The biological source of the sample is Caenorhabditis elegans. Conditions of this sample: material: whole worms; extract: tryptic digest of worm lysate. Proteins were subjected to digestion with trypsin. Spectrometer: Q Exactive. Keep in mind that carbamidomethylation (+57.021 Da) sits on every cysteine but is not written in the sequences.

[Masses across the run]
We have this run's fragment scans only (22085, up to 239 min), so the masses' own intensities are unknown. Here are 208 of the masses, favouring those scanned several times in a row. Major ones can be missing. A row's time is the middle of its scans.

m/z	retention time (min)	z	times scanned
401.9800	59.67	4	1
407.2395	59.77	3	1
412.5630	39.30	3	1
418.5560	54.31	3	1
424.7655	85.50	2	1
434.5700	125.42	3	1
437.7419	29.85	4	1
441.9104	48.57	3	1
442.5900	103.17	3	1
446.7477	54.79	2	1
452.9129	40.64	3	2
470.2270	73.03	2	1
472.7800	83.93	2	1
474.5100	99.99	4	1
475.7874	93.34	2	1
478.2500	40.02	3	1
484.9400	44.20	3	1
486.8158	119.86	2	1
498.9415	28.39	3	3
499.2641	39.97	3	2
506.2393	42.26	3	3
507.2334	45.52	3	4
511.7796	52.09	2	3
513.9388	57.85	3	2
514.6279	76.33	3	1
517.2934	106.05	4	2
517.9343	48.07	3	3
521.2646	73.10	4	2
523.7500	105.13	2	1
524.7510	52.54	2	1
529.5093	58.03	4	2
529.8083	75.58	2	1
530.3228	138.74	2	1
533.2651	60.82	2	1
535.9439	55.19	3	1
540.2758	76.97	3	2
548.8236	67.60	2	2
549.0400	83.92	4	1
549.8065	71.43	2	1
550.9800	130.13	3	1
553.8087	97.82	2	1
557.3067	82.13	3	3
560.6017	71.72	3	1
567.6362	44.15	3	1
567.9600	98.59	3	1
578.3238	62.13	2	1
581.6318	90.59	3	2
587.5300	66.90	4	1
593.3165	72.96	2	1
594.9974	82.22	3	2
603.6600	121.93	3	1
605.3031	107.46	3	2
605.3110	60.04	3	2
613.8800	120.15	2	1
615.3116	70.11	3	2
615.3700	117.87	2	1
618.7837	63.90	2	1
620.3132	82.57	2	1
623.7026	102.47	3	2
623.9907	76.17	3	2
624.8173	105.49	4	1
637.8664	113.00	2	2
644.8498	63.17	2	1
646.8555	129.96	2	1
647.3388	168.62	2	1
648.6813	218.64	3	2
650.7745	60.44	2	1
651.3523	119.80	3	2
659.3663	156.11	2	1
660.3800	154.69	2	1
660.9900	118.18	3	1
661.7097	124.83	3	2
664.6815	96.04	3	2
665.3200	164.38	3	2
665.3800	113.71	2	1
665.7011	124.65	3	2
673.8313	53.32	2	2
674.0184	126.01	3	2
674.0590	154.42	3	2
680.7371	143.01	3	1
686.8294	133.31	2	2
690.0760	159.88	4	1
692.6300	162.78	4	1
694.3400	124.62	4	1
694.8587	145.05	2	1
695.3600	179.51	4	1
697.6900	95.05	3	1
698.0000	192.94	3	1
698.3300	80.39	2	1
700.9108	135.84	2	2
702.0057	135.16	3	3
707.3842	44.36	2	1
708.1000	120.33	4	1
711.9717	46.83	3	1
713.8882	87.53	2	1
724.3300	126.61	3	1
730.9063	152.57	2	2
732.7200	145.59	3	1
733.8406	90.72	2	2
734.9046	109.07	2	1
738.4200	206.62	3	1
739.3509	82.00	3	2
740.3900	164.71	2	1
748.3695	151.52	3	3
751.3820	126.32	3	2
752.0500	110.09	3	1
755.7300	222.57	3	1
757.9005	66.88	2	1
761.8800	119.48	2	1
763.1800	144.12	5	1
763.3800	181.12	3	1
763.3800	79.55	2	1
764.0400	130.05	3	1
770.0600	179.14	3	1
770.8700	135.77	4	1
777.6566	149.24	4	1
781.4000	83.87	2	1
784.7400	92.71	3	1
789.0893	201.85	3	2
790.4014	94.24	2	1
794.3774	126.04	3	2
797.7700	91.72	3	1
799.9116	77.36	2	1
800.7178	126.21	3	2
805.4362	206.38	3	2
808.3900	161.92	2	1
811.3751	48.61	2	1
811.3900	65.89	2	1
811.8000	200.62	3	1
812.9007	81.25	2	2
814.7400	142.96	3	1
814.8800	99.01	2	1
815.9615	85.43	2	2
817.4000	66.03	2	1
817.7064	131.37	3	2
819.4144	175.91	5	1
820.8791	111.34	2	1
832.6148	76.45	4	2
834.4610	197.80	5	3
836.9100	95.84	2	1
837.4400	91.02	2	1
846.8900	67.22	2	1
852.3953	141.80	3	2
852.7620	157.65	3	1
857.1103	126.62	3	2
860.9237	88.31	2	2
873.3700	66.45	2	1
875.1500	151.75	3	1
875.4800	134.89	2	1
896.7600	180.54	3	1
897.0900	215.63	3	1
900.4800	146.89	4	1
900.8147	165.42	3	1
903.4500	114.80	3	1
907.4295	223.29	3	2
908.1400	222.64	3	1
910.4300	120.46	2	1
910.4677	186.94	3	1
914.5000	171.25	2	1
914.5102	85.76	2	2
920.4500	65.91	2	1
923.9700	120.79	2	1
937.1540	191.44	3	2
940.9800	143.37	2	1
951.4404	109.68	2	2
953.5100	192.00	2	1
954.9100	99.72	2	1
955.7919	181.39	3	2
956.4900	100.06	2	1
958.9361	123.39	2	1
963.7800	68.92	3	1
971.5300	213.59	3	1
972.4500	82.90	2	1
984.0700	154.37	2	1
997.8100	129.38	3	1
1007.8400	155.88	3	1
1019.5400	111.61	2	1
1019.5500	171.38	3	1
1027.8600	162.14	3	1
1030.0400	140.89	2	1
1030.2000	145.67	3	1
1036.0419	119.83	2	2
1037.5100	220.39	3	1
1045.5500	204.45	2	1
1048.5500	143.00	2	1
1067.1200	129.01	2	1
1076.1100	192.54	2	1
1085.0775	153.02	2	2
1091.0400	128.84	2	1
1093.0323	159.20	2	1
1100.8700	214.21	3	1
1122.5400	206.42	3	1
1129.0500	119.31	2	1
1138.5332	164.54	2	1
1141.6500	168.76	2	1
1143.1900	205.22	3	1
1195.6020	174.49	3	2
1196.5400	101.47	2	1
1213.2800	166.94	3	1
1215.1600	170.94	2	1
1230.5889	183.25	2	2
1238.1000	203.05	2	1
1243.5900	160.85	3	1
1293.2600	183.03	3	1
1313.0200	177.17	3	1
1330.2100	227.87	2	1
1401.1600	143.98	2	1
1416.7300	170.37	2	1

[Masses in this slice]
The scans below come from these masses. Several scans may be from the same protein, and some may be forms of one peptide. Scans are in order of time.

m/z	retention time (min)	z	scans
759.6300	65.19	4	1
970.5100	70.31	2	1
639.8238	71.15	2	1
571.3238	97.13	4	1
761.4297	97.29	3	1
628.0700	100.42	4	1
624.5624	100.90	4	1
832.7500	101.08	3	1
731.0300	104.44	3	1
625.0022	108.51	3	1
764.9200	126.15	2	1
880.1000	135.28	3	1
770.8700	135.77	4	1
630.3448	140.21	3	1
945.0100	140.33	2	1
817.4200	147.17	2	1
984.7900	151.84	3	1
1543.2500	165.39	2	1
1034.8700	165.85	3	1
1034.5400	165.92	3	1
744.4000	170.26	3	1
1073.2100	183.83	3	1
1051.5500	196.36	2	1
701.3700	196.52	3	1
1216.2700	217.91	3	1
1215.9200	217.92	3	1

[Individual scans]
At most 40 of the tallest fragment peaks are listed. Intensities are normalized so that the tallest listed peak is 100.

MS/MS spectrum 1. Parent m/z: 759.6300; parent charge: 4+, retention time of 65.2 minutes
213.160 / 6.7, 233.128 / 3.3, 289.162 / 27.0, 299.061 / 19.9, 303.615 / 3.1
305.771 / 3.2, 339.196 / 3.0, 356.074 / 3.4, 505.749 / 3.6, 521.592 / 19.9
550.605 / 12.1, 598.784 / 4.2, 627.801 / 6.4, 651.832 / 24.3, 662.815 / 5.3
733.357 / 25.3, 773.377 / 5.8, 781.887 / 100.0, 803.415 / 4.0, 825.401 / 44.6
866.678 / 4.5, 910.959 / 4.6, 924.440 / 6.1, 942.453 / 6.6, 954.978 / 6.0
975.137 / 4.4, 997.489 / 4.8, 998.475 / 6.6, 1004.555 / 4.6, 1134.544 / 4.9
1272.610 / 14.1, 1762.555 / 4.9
Labelled peaks: -
Match: unknown

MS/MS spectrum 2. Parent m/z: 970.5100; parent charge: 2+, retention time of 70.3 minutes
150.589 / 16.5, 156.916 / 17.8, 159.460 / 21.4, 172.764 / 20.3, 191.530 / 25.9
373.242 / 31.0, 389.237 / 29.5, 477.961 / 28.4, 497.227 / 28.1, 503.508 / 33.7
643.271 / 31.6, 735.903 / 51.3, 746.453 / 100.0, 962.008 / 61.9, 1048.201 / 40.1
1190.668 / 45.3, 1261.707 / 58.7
Labelled peaks: 746.453 -> y6; 1190.668 -> y10; 1261.707 -> y11; 962.008 -> p-NH3++
Match: ANIGDAHAMGQKPITFIR - 60%
From: alanine transaminase (C32F10.8, O01685), if the peptide is right

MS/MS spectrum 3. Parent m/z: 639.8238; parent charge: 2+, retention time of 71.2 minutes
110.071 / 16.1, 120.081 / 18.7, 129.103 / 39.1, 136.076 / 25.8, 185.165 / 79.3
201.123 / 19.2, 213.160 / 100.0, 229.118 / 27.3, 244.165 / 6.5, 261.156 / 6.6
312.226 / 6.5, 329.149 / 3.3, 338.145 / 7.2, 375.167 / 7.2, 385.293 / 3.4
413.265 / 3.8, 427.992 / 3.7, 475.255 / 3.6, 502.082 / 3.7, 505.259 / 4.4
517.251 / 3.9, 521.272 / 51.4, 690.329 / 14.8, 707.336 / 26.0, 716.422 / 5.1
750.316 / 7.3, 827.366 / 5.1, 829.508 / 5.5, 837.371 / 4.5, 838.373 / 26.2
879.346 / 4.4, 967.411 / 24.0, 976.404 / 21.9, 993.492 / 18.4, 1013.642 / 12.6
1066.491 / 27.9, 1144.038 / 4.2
Labelled peaks: 261.156 -> y2; 521.272 -> y4; 707.336 -> y6; 838.373 -> y7; 967.411 -> y8; 1066.491 -> y9; 213.160 -> b2; 312.226 -> b3; 129.103 -> y1-H2O; 185.165 -> a2; 201.123 -> internal VE-CO; 229.118 -> internal VE; 375.167 -> internal PYN; 136.076 -> immonium Y
Match: VLVEMGEPYNK - 99%
From: alanine transaminase (C32F10.8, O01685)

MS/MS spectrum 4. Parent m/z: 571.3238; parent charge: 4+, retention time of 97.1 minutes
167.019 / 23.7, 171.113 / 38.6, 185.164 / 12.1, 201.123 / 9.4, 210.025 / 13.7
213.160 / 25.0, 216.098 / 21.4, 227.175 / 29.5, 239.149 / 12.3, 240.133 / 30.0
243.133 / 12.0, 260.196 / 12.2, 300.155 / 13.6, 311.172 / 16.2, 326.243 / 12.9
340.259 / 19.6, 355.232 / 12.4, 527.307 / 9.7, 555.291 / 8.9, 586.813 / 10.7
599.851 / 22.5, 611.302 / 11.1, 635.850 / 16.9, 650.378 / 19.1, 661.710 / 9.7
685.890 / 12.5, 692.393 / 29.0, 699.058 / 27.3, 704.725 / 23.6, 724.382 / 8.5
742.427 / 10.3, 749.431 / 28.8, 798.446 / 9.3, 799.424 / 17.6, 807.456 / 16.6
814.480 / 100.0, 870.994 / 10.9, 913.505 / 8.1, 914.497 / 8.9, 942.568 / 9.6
Labelled peaks: 260.196 -> y2; 814.480 -> y7; 942.568 -> y8; 599.851 -> y11++; 650.378 -> y12++; 685.890 -> y13++; 742.427 -> y14++; 870.994 -> y16++; 661.710 -> y18+++; 704.725 -> y19+++; 171.113 -> b2; 300.155 -> b3; 799.424 -> b7; 527.307 -> y9-NH3++; 798.446 -> y15-NH3++; 185.164 -> internal VI-CO; 213.160 -> internal VI; 243.133 -> internal EL; 311.172 -> internal PNV; 555.291 -> internal PFPNV
Match: AVELEKELATGAQKPFPNVIK - 99%
From: alanine transaminase (C32F10.8, O01685)

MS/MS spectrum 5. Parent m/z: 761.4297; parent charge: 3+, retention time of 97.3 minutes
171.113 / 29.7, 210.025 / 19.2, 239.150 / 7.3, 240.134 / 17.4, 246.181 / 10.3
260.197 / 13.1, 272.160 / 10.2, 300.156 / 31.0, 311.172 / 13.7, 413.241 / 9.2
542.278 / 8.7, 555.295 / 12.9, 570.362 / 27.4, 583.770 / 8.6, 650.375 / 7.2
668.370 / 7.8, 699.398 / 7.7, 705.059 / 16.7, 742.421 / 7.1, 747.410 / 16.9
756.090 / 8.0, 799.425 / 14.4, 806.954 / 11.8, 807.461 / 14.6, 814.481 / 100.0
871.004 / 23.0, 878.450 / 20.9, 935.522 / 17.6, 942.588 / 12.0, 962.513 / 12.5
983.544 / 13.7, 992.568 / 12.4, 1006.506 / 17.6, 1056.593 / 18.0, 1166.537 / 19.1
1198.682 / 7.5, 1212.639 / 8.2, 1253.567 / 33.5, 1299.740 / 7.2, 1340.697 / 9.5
The same neutral mass as scan 4, at another charge and at about the same time. Recurring here: scan 4's b3, b7, y2, y7, y8, y12++, y14++ and y16++.
Labelled peaks: 260.197 -> y2; 570.362 -> y5; 814.481 -> y7; 942.588 -> y8; 1198.682 -> y11; 1299.740 -> y12; 650.375 -> y12++; 742.421 -> y14++; 806.954 -> y15++; 871.004 -> y16++; 935.522 -> y17++; 1056.593 -> y19++; 171.113 -> b2; 300.156 -> b3; 413.241 -> b4; 542.278 -> b5; 799.425 -> b7; 983.544 -> b9; 1212.639 -> b12; 1340.697 -> b13; 962.513 -> b18++; 272.160 -> a3; 311.172 -> internal PNV; 555.295 -> internal PFPNV; 807.461 -> y15++ 13C
Match: AVELEKELATGAQKPFPNVIK - 99%
From: alanine transaminase (C32F10.8, O01685)

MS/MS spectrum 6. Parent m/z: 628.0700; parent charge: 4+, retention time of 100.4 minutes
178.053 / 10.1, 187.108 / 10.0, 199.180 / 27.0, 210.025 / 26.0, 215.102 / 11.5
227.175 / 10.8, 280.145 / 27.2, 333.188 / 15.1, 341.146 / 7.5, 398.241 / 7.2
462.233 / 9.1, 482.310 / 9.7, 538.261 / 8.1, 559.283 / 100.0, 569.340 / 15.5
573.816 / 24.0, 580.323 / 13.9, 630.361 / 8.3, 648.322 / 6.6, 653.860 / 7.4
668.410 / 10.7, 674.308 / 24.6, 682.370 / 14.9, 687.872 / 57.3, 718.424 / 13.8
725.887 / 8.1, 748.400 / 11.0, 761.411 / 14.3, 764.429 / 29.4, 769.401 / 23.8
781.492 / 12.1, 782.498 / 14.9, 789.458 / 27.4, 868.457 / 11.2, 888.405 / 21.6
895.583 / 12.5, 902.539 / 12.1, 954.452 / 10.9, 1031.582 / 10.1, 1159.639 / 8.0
Labelled peaks: -
Match: no confident match
Seems to contain ions of: LIVTHEAPISSGFGAEIASTVQKR, charge 4, m/z 628.59; its peaks: 227.175 -> b2; 718.424 -> y6; 764.429 -> b7; 789.458 -> y7; 902.539 -> y8; 1031.582 -> y9; 1159.639 -> y11

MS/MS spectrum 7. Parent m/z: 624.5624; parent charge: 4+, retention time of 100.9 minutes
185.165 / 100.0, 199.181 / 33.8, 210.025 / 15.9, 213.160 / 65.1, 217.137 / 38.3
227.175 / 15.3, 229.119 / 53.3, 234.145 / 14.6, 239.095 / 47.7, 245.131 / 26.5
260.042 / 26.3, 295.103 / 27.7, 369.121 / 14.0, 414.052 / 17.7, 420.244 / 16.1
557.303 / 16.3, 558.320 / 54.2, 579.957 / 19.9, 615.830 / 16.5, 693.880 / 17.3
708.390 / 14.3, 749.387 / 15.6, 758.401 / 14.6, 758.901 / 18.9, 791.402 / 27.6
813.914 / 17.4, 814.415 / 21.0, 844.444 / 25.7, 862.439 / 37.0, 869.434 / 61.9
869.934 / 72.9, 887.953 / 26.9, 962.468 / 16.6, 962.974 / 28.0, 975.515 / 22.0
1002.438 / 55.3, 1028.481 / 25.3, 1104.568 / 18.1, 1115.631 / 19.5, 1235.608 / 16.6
Labelled peaks: 234.145 -> y2; 420.244 -> y4; 557.303 -> y5; 791.402 -> y7; 862.439 -> y8; 975.515 -> y9; 1104.568 -> y10; 1235.608 -> y11; 869.434 -> y15++; 579.957 -> y15+++; 962.468 -> y17++; 213.160 -> b2; 185.165 -> a2; 869.934 -> y15++ 13C; 962.974 -> y17++ 13C
Match: VLVEMGEPYNKMELASFHSVSK - 99%
From: alanine transaminase (C32F10.8, O01685)

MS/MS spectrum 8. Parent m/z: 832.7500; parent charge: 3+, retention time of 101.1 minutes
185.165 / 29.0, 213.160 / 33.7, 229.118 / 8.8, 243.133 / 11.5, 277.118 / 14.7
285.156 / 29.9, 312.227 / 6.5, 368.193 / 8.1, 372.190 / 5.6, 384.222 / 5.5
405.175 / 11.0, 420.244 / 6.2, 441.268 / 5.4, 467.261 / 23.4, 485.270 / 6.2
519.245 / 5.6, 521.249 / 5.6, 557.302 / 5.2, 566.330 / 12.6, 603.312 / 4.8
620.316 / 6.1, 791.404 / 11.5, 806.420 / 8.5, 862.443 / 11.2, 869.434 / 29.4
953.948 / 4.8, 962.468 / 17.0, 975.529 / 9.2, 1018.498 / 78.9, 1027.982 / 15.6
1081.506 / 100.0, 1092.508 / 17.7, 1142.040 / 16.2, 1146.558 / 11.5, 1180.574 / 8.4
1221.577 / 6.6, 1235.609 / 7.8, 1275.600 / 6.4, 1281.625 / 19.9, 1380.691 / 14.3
Labelled peaks: 420.244 -> y4; 557.302 -> y5; 791.404 -> y7; 862.443 -> y8; 975.529 -> y9; 1235.609 -> y11; 869.434 -> y15++; 962.468 -> y17++; 1027.982 -> y18++; 1092.508 -> y19++; 1142.040 -> y20++; 213.160 -> b2; 312.227 -> b3; 441.268 -> b4; 1018.498 -> b9; 953.948 -> y17-NH3++; 185.165 -> a2; 229.118 -> internal VE; 243.133 -> internal EL
Match: VLVEMGEPYNKMELASFHSVSK isolated at M+1 - 99%
From: alanine transaminase (C32F10.8, O01685)

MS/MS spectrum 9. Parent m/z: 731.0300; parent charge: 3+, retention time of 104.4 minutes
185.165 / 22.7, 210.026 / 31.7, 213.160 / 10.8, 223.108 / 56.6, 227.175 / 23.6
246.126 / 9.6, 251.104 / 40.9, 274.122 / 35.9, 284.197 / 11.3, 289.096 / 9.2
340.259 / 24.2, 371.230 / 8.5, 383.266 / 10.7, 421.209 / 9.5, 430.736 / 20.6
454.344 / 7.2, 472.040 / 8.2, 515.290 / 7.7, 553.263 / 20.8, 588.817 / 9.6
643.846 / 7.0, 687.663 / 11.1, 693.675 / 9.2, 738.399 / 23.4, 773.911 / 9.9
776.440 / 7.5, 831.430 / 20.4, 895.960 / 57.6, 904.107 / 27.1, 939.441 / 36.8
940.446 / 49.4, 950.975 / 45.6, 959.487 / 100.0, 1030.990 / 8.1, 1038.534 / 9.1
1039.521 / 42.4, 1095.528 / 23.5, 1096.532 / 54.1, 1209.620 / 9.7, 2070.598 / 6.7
Labelled peaks: 776.440 -> y7; 588.817 -> y10++; 738.399 -> y12++; 773.911 -> y13++; 959.487 -> y16++; 1039.521 -> y17++; 274.122 -> b2; 371.230 -> y3-NH3; 950.975 -> y16-NH3++; 1030.990 -> y17-NH3++; 246.126 -> a2
Match: LCQENAWLRDELSSTQIK - 90%
From: Kinesin light chain (klc-2, P46822)

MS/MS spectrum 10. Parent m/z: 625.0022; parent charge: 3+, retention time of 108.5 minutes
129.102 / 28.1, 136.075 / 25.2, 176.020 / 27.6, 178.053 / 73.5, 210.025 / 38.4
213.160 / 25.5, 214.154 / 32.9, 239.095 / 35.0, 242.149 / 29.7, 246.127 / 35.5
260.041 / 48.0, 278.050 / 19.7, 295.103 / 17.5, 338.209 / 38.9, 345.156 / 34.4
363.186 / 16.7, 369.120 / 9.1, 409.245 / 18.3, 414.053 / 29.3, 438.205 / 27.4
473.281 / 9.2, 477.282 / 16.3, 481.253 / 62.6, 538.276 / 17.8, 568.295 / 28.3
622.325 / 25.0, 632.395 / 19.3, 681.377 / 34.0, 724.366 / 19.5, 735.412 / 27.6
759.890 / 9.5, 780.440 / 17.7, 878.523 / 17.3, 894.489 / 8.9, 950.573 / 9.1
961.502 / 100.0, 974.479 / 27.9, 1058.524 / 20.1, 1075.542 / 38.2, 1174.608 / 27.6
Labelled peaks: 363.186 -> y3; 622.325 -> y5; 735.412 -> y6; 961.502 -> y8; 481.253 -> y8++; 1075.542 -> y9; 538.276 -> y9++; 1174.608 -> y10; 724.366 -> y12++; 759.890 -> y13++; 242.149 -> b2; 129.102 -> y1-H2O; 1058.524 -> y9-NH3; 338.209 -> b3-NH3; 409.245 -> b4-NH3; 568.295 -> b5-H2O; 681.377 -> b6-H2O; 780.440 -> b7-H2O; 894.489 -> b8-H2O; 214.154 -> a2; 213.160 -> internal IV; 345.156 -> internal LAC
Match: QLLACIVNPEIMKTDK - 99%
From: alanine transaminase (C32F10.8, O01685)

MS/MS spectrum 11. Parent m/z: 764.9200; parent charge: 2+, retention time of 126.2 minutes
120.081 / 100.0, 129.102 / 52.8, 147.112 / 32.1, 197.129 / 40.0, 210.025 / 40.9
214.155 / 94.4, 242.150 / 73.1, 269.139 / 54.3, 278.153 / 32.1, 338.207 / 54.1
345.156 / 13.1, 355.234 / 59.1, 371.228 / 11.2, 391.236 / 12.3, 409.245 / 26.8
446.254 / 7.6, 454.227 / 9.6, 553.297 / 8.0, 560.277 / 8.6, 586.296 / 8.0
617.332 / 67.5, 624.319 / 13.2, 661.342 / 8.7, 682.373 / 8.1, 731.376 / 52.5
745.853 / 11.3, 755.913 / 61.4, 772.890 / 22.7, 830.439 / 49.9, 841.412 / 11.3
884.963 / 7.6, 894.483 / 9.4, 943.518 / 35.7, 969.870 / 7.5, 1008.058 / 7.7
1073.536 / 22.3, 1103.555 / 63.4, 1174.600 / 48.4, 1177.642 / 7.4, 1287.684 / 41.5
Against scan 10, this peptide measures about 344.16 Da lighter. Recurring here: scan 10's b2. Moved by the same mass: scan 10's y8 to 617.332 (y5 here), y9 to 731.376 (y6 here), y10 to 830.439 (y7 here).
Labelled peaks: 147.112 -> y1; 278.153 -> y2; 391.236 -> y3; 617.332 -> y5; 731.376 -> y6; 830.439 -> y7; 943.518 -> y8; 1103.555 -> y9; 1174.600 -> y10; 1287.684 -> y11; 242.150 -> b2; 355.234 -> b3; 586.296 -> b5; 129.102 -> y1-H2O; 338.207 -> b3-NH3; 409.245 -> b4-NH3; 894.483 -> b8-H2O; 214.155 -> a2; 755.913 -> p-H2O++; 345.156 -> internal LAC; 454.227 -> internal NPEI
Match: QLLACIVNPEIMK - 90%
From: alanine transaminase (C32F10.8, O01685)

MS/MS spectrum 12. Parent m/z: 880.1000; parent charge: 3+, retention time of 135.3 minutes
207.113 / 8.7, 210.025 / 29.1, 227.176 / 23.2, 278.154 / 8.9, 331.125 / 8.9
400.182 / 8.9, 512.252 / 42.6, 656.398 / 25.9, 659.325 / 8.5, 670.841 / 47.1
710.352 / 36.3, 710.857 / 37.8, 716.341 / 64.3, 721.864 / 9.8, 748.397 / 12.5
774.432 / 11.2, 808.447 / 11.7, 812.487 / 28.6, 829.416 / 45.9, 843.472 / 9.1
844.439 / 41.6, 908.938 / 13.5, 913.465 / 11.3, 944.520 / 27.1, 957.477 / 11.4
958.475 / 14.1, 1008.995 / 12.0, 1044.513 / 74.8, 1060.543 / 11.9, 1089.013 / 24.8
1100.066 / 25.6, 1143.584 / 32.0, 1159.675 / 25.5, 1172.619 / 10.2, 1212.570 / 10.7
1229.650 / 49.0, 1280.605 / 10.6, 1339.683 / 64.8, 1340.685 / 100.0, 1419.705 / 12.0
Labelled peaks: 278.154 -> y2; 512.252 -> y4; 659.325 -> y5; 716.341 -> y6; 829.416 -> y7; 957.477 -> y8; 1044.513 -> y9; 1143.584 -> y10; 844.439 -> b8; 1280.605 -> b12; 1340.685 -> y12-H2O; 670.841 -> y12-H2O++; 913.465 -> b9-H2O; 1060.543 -> b10-H2O; 331.125 -> internal SDQ
Match: TALKSDEVSFSDQSVSQIGFSFMK - 90%
From: Probable coatomer subunit zeta (copz-1, O17901)

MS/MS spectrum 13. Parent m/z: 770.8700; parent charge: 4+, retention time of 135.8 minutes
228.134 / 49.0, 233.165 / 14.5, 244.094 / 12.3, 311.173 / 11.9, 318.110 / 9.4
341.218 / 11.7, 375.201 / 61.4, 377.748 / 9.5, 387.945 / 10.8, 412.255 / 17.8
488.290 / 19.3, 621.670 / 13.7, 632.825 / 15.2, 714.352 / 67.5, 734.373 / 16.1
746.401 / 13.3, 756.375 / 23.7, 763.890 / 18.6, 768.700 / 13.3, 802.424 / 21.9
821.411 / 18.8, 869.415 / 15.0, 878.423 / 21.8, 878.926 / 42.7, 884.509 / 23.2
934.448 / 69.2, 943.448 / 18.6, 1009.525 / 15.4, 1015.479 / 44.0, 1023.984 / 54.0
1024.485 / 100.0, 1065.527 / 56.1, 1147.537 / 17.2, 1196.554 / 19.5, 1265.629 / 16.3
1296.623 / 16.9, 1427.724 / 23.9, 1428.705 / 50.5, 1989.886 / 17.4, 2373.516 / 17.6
Labelled peaks: 1065.527 -> y9; 632.825 -> y11++; 1427.724 -> y12; 714.352 -> y12++; 763.890 -> y13++; 878.423 -> y15++; 1023.984 -> y17++; 228.134 -> b2; 375.201 -> b3; 488.290 -> b4; 934.448 -> b8; 1196.554 -> b10; 869.415 -> y15-H2O++; 1015.479 -> b9-H2O; 244.094 -> internal QD; 318.110 -> internal MAD; 878.926 -> y15++ 13C; 1024.485 -> y17++ 13C
Match: NLFLMADEVYQDNVYAQGSQFHSFKK isolated at M+1 - 60% / NLFLMADEVYQDN[Deamidated]VYAQGSQFHSFKK - 25%
Either deamidation, or the instrument picked a heavier isotope.
From: alanine transaminase (C32F10.8, O01685)

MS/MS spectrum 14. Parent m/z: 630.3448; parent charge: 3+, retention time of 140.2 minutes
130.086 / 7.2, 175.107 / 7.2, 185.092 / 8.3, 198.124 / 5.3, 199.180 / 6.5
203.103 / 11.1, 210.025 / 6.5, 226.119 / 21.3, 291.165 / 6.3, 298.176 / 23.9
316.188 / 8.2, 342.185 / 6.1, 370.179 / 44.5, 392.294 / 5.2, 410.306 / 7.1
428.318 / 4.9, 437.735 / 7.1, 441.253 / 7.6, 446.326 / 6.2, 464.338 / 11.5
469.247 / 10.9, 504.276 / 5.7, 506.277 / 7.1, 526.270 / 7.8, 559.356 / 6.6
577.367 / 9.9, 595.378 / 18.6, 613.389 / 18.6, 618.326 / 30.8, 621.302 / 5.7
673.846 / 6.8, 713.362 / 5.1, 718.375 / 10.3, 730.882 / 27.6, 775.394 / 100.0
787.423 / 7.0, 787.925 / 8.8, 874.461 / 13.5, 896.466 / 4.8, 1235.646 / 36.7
Labelled peaks: 506.277 -> y4; 621.302 -> y5; 896.466 -> y7; 1235.646 -> y10; 618.326 -> y10++; 730.882 -> y12++; 787.423 -> y13++; 203.103 -> b2; 316.188 -> b3; 673.846 -> y11-NH3++; 185.092 -> b2-H2O; 298.176 -> b3-H2O; 175.107 -> a2; 787.925 -> y13++ 13C
Match: TTILPQPELFKDMLSR - 90%
From: alanine transaminase (C32F10.8, O01685)

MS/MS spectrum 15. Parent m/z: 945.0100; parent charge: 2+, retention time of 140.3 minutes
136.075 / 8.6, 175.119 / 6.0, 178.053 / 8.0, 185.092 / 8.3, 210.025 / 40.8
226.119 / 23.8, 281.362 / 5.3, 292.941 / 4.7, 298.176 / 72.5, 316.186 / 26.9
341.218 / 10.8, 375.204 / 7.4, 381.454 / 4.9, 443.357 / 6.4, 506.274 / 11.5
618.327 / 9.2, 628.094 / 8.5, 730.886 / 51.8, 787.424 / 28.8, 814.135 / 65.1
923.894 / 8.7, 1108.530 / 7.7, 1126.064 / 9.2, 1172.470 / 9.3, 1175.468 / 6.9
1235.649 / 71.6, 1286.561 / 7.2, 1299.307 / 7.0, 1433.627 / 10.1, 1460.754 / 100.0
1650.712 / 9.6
Same neutral mass as scan 14, at another charge and at about the same time. The peaks in common include that scan's b3, y4, y10, y10++, y12++ and y13++.
Labelled peaks: 175.119 -> y1; 506.274 -> y4; 1235.649 -> y10; 618.327 -> y10++; 1460.754 -> y12; 730.886 -> y12++; 787.424 -> y13++; 316.186 -> b3; 185.092 -> b2-H2O; 298.176 -> b3-H2O; 226.119 -> internal PQ
Match: TTILPQPELFKDMLSR - 90%
From: alanine transaminase (C32F10.8, O01685)

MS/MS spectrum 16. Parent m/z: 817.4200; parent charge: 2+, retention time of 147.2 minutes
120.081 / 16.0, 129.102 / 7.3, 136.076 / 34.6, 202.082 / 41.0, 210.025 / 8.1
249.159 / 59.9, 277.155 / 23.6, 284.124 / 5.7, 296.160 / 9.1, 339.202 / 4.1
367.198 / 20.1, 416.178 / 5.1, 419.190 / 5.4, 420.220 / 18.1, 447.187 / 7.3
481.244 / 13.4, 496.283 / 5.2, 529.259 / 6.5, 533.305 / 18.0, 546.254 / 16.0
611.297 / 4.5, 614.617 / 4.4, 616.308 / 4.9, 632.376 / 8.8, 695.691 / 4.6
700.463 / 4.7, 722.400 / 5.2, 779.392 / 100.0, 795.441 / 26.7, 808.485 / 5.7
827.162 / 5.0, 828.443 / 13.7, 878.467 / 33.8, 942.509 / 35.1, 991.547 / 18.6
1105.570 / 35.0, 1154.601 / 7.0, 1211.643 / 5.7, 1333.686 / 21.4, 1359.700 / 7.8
Labelled peaks: 420.220 -> y4; 533.305 -> y5; 632.376 -> y6; 795.441 -> y7; 942.509 -> y8; 1105.570 -> y9; 1333.686 -> y11; 202.082 -> b2; 416.178 -> b4; 529.259 -> b5; 284.124 -> b3-NH3; 249.159 -> internal LY-CO; 277.155 -> internal LY; 120.081 -> immonium F; 136.076 -> immonium Y
Match: SNVDLYFYVLGSTR - 90%
From: Probable coatomer subunit zeta (copz-1, O17901)

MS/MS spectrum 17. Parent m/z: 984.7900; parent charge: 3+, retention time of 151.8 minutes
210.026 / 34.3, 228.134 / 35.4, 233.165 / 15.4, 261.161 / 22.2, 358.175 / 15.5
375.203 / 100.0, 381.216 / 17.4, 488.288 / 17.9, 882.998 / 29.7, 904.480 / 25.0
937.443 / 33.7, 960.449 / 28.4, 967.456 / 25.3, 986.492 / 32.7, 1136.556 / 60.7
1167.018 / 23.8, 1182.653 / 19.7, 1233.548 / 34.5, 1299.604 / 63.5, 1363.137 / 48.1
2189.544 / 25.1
Labelled peaks: 381.216 -> y3; 937.443 -> y8; 1136.556 -> y10; 1299.604 -> y11; 1167.018 -> y20++; 228.134 -> b2; 375.203 -> b3; 488.288 -> b4; 358.175 -> b3-NH3; 233.165 -> internal LF-CO; 261.161 -> internal LF
Match: NLFLMADEVYQDNVYAQGSQFHSFK isolated at M+1 - 45% / NLFLMADEVYQDN[Deamidated]VYAQGSQFHSFK - 30% / NLFLMADEVYQ[Deamidated]DNVYAQGSQFHSFK - 10%
Either deamidation, or the instrument picked a heavier isotope.
From: alanine transaminase (C32F10.8, O01685)

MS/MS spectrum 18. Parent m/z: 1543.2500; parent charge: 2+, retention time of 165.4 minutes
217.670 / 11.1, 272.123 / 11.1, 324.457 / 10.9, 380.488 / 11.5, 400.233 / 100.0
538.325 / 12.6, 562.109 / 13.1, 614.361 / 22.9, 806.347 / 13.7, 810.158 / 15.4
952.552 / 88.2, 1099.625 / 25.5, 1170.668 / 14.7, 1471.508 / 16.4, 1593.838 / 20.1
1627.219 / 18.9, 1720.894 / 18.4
Labelled peaks: 400.233 -> y3; 614.361 -> y5; 952.552 -> y8; 1099.625 -> y9; 1170.668 -> y10; 1720.894 -> y15
Match: AYSSIDGISCNPVQGAMYAFPQITIPQR isolated at M+1 - 55% / AYSSIDGISCN[Deamidated]PVQGAMYAFPQITIPQR - 5%
Either deamidation, or the instrument picked a heavier isotope.
From: alanine transaminase (C32F10.8, O01685), if the peptide is right

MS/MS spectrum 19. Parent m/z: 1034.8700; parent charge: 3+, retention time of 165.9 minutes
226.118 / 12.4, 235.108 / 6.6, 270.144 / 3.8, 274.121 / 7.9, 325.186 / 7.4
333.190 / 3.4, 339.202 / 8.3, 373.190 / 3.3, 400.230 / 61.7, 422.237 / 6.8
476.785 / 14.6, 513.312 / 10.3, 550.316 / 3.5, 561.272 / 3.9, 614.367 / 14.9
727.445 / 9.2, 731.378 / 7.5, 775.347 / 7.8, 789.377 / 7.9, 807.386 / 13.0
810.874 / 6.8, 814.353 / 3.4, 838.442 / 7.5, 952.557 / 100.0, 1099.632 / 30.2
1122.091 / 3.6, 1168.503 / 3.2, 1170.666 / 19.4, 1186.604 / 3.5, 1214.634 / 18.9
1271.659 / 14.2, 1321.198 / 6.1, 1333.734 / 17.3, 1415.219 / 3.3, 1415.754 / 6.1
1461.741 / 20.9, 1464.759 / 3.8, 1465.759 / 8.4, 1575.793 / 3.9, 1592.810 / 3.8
Labelled peaks: 333.190 -> y2; 838.442 -> y7; 1461.741 -> y13; 1575.793 -> y14; 1122.091 -> y21++; 1186.604 -> y22++; 1271.659 -> y24++; 1321.198 -> y25++; 1415.219 -> y27++; 274.121 -> b2; 561.272 -> b5; 731.378 -> b7
Match: LCSTVLGQ[Deamidated]AVIDAVVNPPKEGDASYALWK - 60% / LCSTVLGQAVIDAVVNPPKEGDASYALWK isolated at M+1 - 15%
Either deamidation, or the instrument picked a heavier isotope.
From: alanine transaminase (C32F10.8, O01685), if the peptide is right

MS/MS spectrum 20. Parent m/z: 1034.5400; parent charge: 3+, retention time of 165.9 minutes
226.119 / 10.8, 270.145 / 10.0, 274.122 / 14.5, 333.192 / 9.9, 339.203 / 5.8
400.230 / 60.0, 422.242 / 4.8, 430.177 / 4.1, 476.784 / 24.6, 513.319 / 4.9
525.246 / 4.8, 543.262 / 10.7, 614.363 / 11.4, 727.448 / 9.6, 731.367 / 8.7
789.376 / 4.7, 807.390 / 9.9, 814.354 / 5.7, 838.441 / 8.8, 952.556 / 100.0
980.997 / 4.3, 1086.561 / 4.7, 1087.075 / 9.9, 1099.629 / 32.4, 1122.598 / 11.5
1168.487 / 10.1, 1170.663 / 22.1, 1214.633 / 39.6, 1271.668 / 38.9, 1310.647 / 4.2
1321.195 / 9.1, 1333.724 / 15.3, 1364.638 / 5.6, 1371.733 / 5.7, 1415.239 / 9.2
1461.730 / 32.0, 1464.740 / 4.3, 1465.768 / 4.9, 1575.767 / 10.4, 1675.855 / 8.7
Labelled peaks: 333.192 -> y2; 838.441 -> y7; 1461.730 -> y13; 1575.767 -> y14; 1086.561 -> y20++; 1214.633 -> y23++; 274.122 -> b2; 731.367 -> b7; 543.262 -> b5-H2O; 1310.647 -> b13-H2O
Match: LCSTVLGQAVIDAVVNPPKEGDASYALWK - 90%
From: alanine transaminase (C32F10.8, O01685)

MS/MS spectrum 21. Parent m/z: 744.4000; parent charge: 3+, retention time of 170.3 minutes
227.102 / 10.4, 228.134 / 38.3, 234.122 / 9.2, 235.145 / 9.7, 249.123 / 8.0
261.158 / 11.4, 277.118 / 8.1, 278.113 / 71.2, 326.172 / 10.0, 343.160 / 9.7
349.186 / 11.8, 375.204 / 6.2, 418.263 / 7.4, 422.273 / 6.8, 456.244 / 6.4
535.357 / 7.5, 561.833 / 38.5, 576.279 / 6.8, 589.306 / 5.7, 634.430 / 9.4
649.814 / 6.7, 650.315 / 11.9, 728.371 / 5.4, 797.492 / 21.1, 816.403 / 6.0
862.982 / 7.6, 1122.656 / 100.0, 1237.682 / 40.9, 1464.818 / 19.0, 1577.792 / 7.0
Labelled peaks: 422.273 -> y3; 535.357 -> y4; 634.430 -> y5; 797.492 -> y6; 1122.656 -> y9; 561.833 -> y9++; 1237.682 -> y10; 1464.818 -> y12; 862.982 -> y14++; 278.113 -> b3; 227.102 -> internal PE; 228.134 -> internal LN; 249.123 -> internal EF-CO; 261.158 -> internal FL; 277.118 -> internal EF; 326.172 -> internal LDP; 343.160 -> internal NLD; 375.204 -> internal FLN; 456.244 -> internal LNLD
Match: GGYVEFLNLDPEVYVLFKK isolated at M+1 - 99%
From: alanine transaminase (C32F10.8, O01685)

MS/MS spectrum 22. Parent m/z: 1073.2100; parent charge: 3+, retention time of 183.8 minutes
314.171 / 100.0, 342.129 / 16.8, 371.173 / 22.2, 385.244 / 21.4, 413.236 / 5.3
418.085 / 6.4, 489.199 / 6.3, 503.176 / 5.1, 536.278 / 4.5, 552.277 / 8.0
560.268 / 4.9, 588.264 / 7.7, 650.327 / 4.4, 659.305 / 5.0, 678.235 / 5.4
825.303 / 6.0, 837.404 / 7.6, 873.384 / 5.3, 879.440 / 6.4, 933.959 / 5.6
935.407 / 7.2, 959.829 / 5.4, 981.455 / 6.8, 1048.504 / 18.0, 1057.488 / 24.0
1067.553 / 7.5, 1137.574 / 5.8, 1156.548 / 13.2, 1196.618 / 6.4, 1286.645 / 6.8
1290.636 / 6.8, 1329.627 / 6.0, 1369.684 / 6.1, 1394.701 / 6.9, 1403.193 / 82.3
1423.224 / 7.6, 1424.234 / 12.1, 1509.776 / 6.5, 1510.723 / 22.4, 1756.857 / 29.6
Labelled peaks: -
Match: none found

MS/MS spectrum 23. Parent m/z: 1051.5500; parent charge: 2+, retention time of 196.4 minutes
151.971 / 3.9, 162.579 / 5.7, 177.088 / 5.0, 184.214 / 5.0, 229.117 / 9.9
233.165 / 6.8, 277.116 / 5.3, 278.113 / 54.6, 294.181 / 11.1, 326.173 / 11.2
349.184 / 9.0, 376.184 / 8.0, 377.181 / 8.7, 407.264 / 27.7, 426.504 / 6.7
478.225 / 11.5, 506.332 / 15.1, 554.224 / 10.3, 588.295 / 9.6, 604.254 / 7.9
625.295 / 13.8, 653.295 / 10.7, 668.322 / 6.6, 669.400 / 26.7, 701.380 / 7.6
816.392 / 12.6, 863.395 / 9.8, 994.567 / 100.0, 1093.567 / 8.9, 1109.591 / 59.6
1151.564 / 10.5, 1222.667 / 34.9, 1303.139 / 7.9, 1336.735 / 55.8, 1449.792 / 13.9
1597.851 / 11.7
Labelled peaks: 294.181 -> y2; 407.264 -> y3; 506.332 -> y4; 669.400 -> y5; 994.567 -> y8; 1109.591 -> y9; 1222.667 -> y10; 1336.735 -> y11; 1449.792 -> y12; 278.113 -> b3; 377.181 -> b4; 653.295 -> b6; 863.395 -> b8-NH3; 349.184 -> a4; 625.295 -> a6; 229.117 -> internal VE; 277.116 -> internal EF; 326.173 -> internal LDP; 376.184 -> internal VEF
Match: GGYVEFLNLDPEVYVLFK - 99%
From: alanine transaminase (C32F10.8, O01685)

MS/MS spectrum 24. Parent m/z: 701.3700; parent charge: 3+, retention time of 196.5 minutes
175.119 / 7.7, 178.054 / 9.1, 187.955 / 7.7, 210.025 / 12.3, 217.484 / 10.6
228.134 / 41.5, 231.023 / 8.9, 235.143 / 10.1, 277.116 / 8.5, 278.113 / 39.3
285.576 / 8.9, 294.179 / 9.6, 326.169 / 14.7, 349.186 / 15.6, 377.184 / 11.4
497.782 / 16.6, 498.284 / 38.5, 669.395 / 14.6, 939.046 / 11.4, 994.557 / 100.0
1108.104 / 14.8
Same neutral mass as scan 23, at another charge and at about the same time. The peaks in common include scan 23's b3, b4, y2, y5 and y8.
Labelled peaks: 294.179 -> y2; 669.395 -> y5; 994.557 -> y8; 497.782 -> y8++; 278.113 -> b3; 377.184 -> b4; 349.186 -> a4; 228.134 -> internal LN; 277.116 -> internal EF; 326.169 -> internal LDP
Match: GGYVEFLNLDPEVYVLFK - 90%
From: alanine transaminase (C32F10.8, O01685)

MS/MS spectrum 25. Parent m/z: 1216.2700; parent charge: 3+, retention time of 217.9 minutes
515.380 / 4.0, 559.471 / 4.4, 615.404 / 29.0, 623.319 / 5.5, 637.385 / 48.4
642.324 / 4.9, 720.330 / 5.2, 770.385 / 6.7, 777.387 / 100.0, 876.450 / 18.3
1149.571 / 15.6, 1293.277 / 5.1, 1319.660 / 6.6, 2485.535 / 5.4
Labelled peaks: 623.319 -> y6; 777.387 -> y8; 876.450 -> y9; 1149.571 -> y11; 1319.660 -> y13; 642.324 -> b6; 770.385 -> b7
Match: AQSLNQQPDFFYAMQLLETTGICIVPGSGFGQK isolated at M+1 - 55%
From: alanine transaminase (C32F10.8, O01685), if the peptide is right

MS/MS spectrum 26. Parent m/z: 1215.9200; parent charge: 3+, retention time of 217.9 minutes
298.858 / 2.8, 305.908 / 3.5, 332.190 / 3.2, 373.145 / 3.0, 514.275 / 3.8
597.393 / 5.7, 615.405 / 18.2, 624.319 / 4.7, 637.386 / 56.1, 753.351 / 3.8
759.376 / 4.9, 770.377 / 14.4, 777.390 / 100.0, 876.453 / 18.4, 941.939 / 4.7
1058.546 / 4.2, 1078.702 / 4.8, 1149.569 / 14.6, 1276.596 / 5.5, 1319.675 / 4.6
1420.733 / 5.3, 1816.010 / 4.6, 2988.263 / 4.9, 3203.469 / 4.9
Labelled peaks: 332.190 -> y3; 777.390 -> y8; 876.453 -> y9; 1149.569 -> y11; 1319.675 -> y13; 1420.733 -> y14; 770.377 -> b7; 1276.596 -> b11; 759.376 -> y8-H2O; 624.319 -> b6-H2O; 753.351 -> b7-NH3
Match: AQSLNQQPDFFYAMQLLETTGICIVPGSGFGQK - 90%
From: alanine transaminase (C32F10.8, O01685)

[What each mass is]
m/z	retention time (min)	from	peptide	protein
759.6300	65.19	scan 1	unlabelled	-
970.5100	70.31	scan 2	ANIGDAHAMGQKPITFIR (uncertain)	C32F10.8, if the peptide is right
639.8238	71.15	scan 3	VLVEMGEPYNK	C32F10.8
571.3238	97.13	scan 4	AVELEKELATGAQKPFPNVIK	C32F10.8
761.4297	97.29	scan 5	AVELEKELATGAQKPFPNVIK	C32F10.8
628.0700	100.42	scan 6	unlabelled	-
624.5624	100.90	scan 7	VLVEMGEPYNKMELASFHSVSK	C32F10.8
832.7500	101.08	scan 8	VLVEMGEPYNKMELASFHSVSK isolated at M+1	C32F10.8
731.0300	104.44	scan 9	LCQENAWLRDELSSTQIK	klc-2
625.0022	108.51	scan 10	QLLACIVNPEIMKTDK	C32F10.8
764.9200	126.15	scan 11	QLLACIVNPEIMK	C32F10.8
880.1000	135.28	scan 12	TALKSDEVSFSDQSVSQIGFSFMK	copz-1
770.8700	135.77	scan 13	NLFLMADEVYQDNVYAQGSQFHSFKK isolated at M+1 (uncertain)	C32F10.8
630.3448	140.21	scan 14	TTILPQPELFKDMLSR	C32F10.8
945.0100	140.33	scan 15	TTILPQPELFKDMLSR	C32F10.8
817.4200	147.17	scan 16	SNVDLYFYVLGSTR	copz-1
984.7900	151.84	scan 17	NLFLMADEVYQDNVYAQGSQFHSFK isolated at M+1 (uncertain)	C32F10.8
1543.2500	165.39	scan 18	AYSSIDGISCNPVQGAMYAFPQITIPQR isolated at M+1 (uncertain)	C32F10.8, if the peptide is right
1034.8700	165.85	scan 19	LCSTVLGQ[Deamidated]AVIDAVVNPPKEGDASYALWK (uncertain)	C32F10.8, if the peptide is right
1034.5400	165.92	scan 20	LCSTVLGQAVIDAVVNPPKEGDASYALWK	C32F10.8
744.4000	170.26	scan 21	GGYVEFLNLDPEVYVLFKK isolated at M+1	C32F10.8
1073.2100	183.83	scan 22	unlabelled	-
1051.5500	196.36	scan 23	GGYVEFLNLDPEVYVLFK	C32F10.8
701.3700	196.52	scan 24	GGYVEFLNLDPEVYVLFK	C32F10.8
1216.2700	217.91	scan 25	AQSLNQQPDFFYAMQLLETTGICIVPGSGFGQK isolated at M+1 (uncertain)	C32F10.8, if the peptide is right
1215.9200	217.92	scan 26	AQSLNQQPDFFYAMQLLETTGICIVPGSGFGQK	C32F10.8

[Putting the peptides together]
- Scans 3, 4, 5, 7, 8, 10, 11, 13, 14, 15, 17, 20, 21, 23, 24 and 26: 12 peptides of alanine transaminase (C32F10.8, O01685). These scans cover residues 53-73, 92-107, 275-322, 332-350, 356-384, 436-468 and 476-491 of its 504 residues. Scans 2, 18, 19 and 25 may belong here too.
- Scans 12 and 16: 2 peptides of Probable coatomer subunit zeta (copz-1, O17901). These scans cover residues 74-87 and 149-172 of its 184 residues.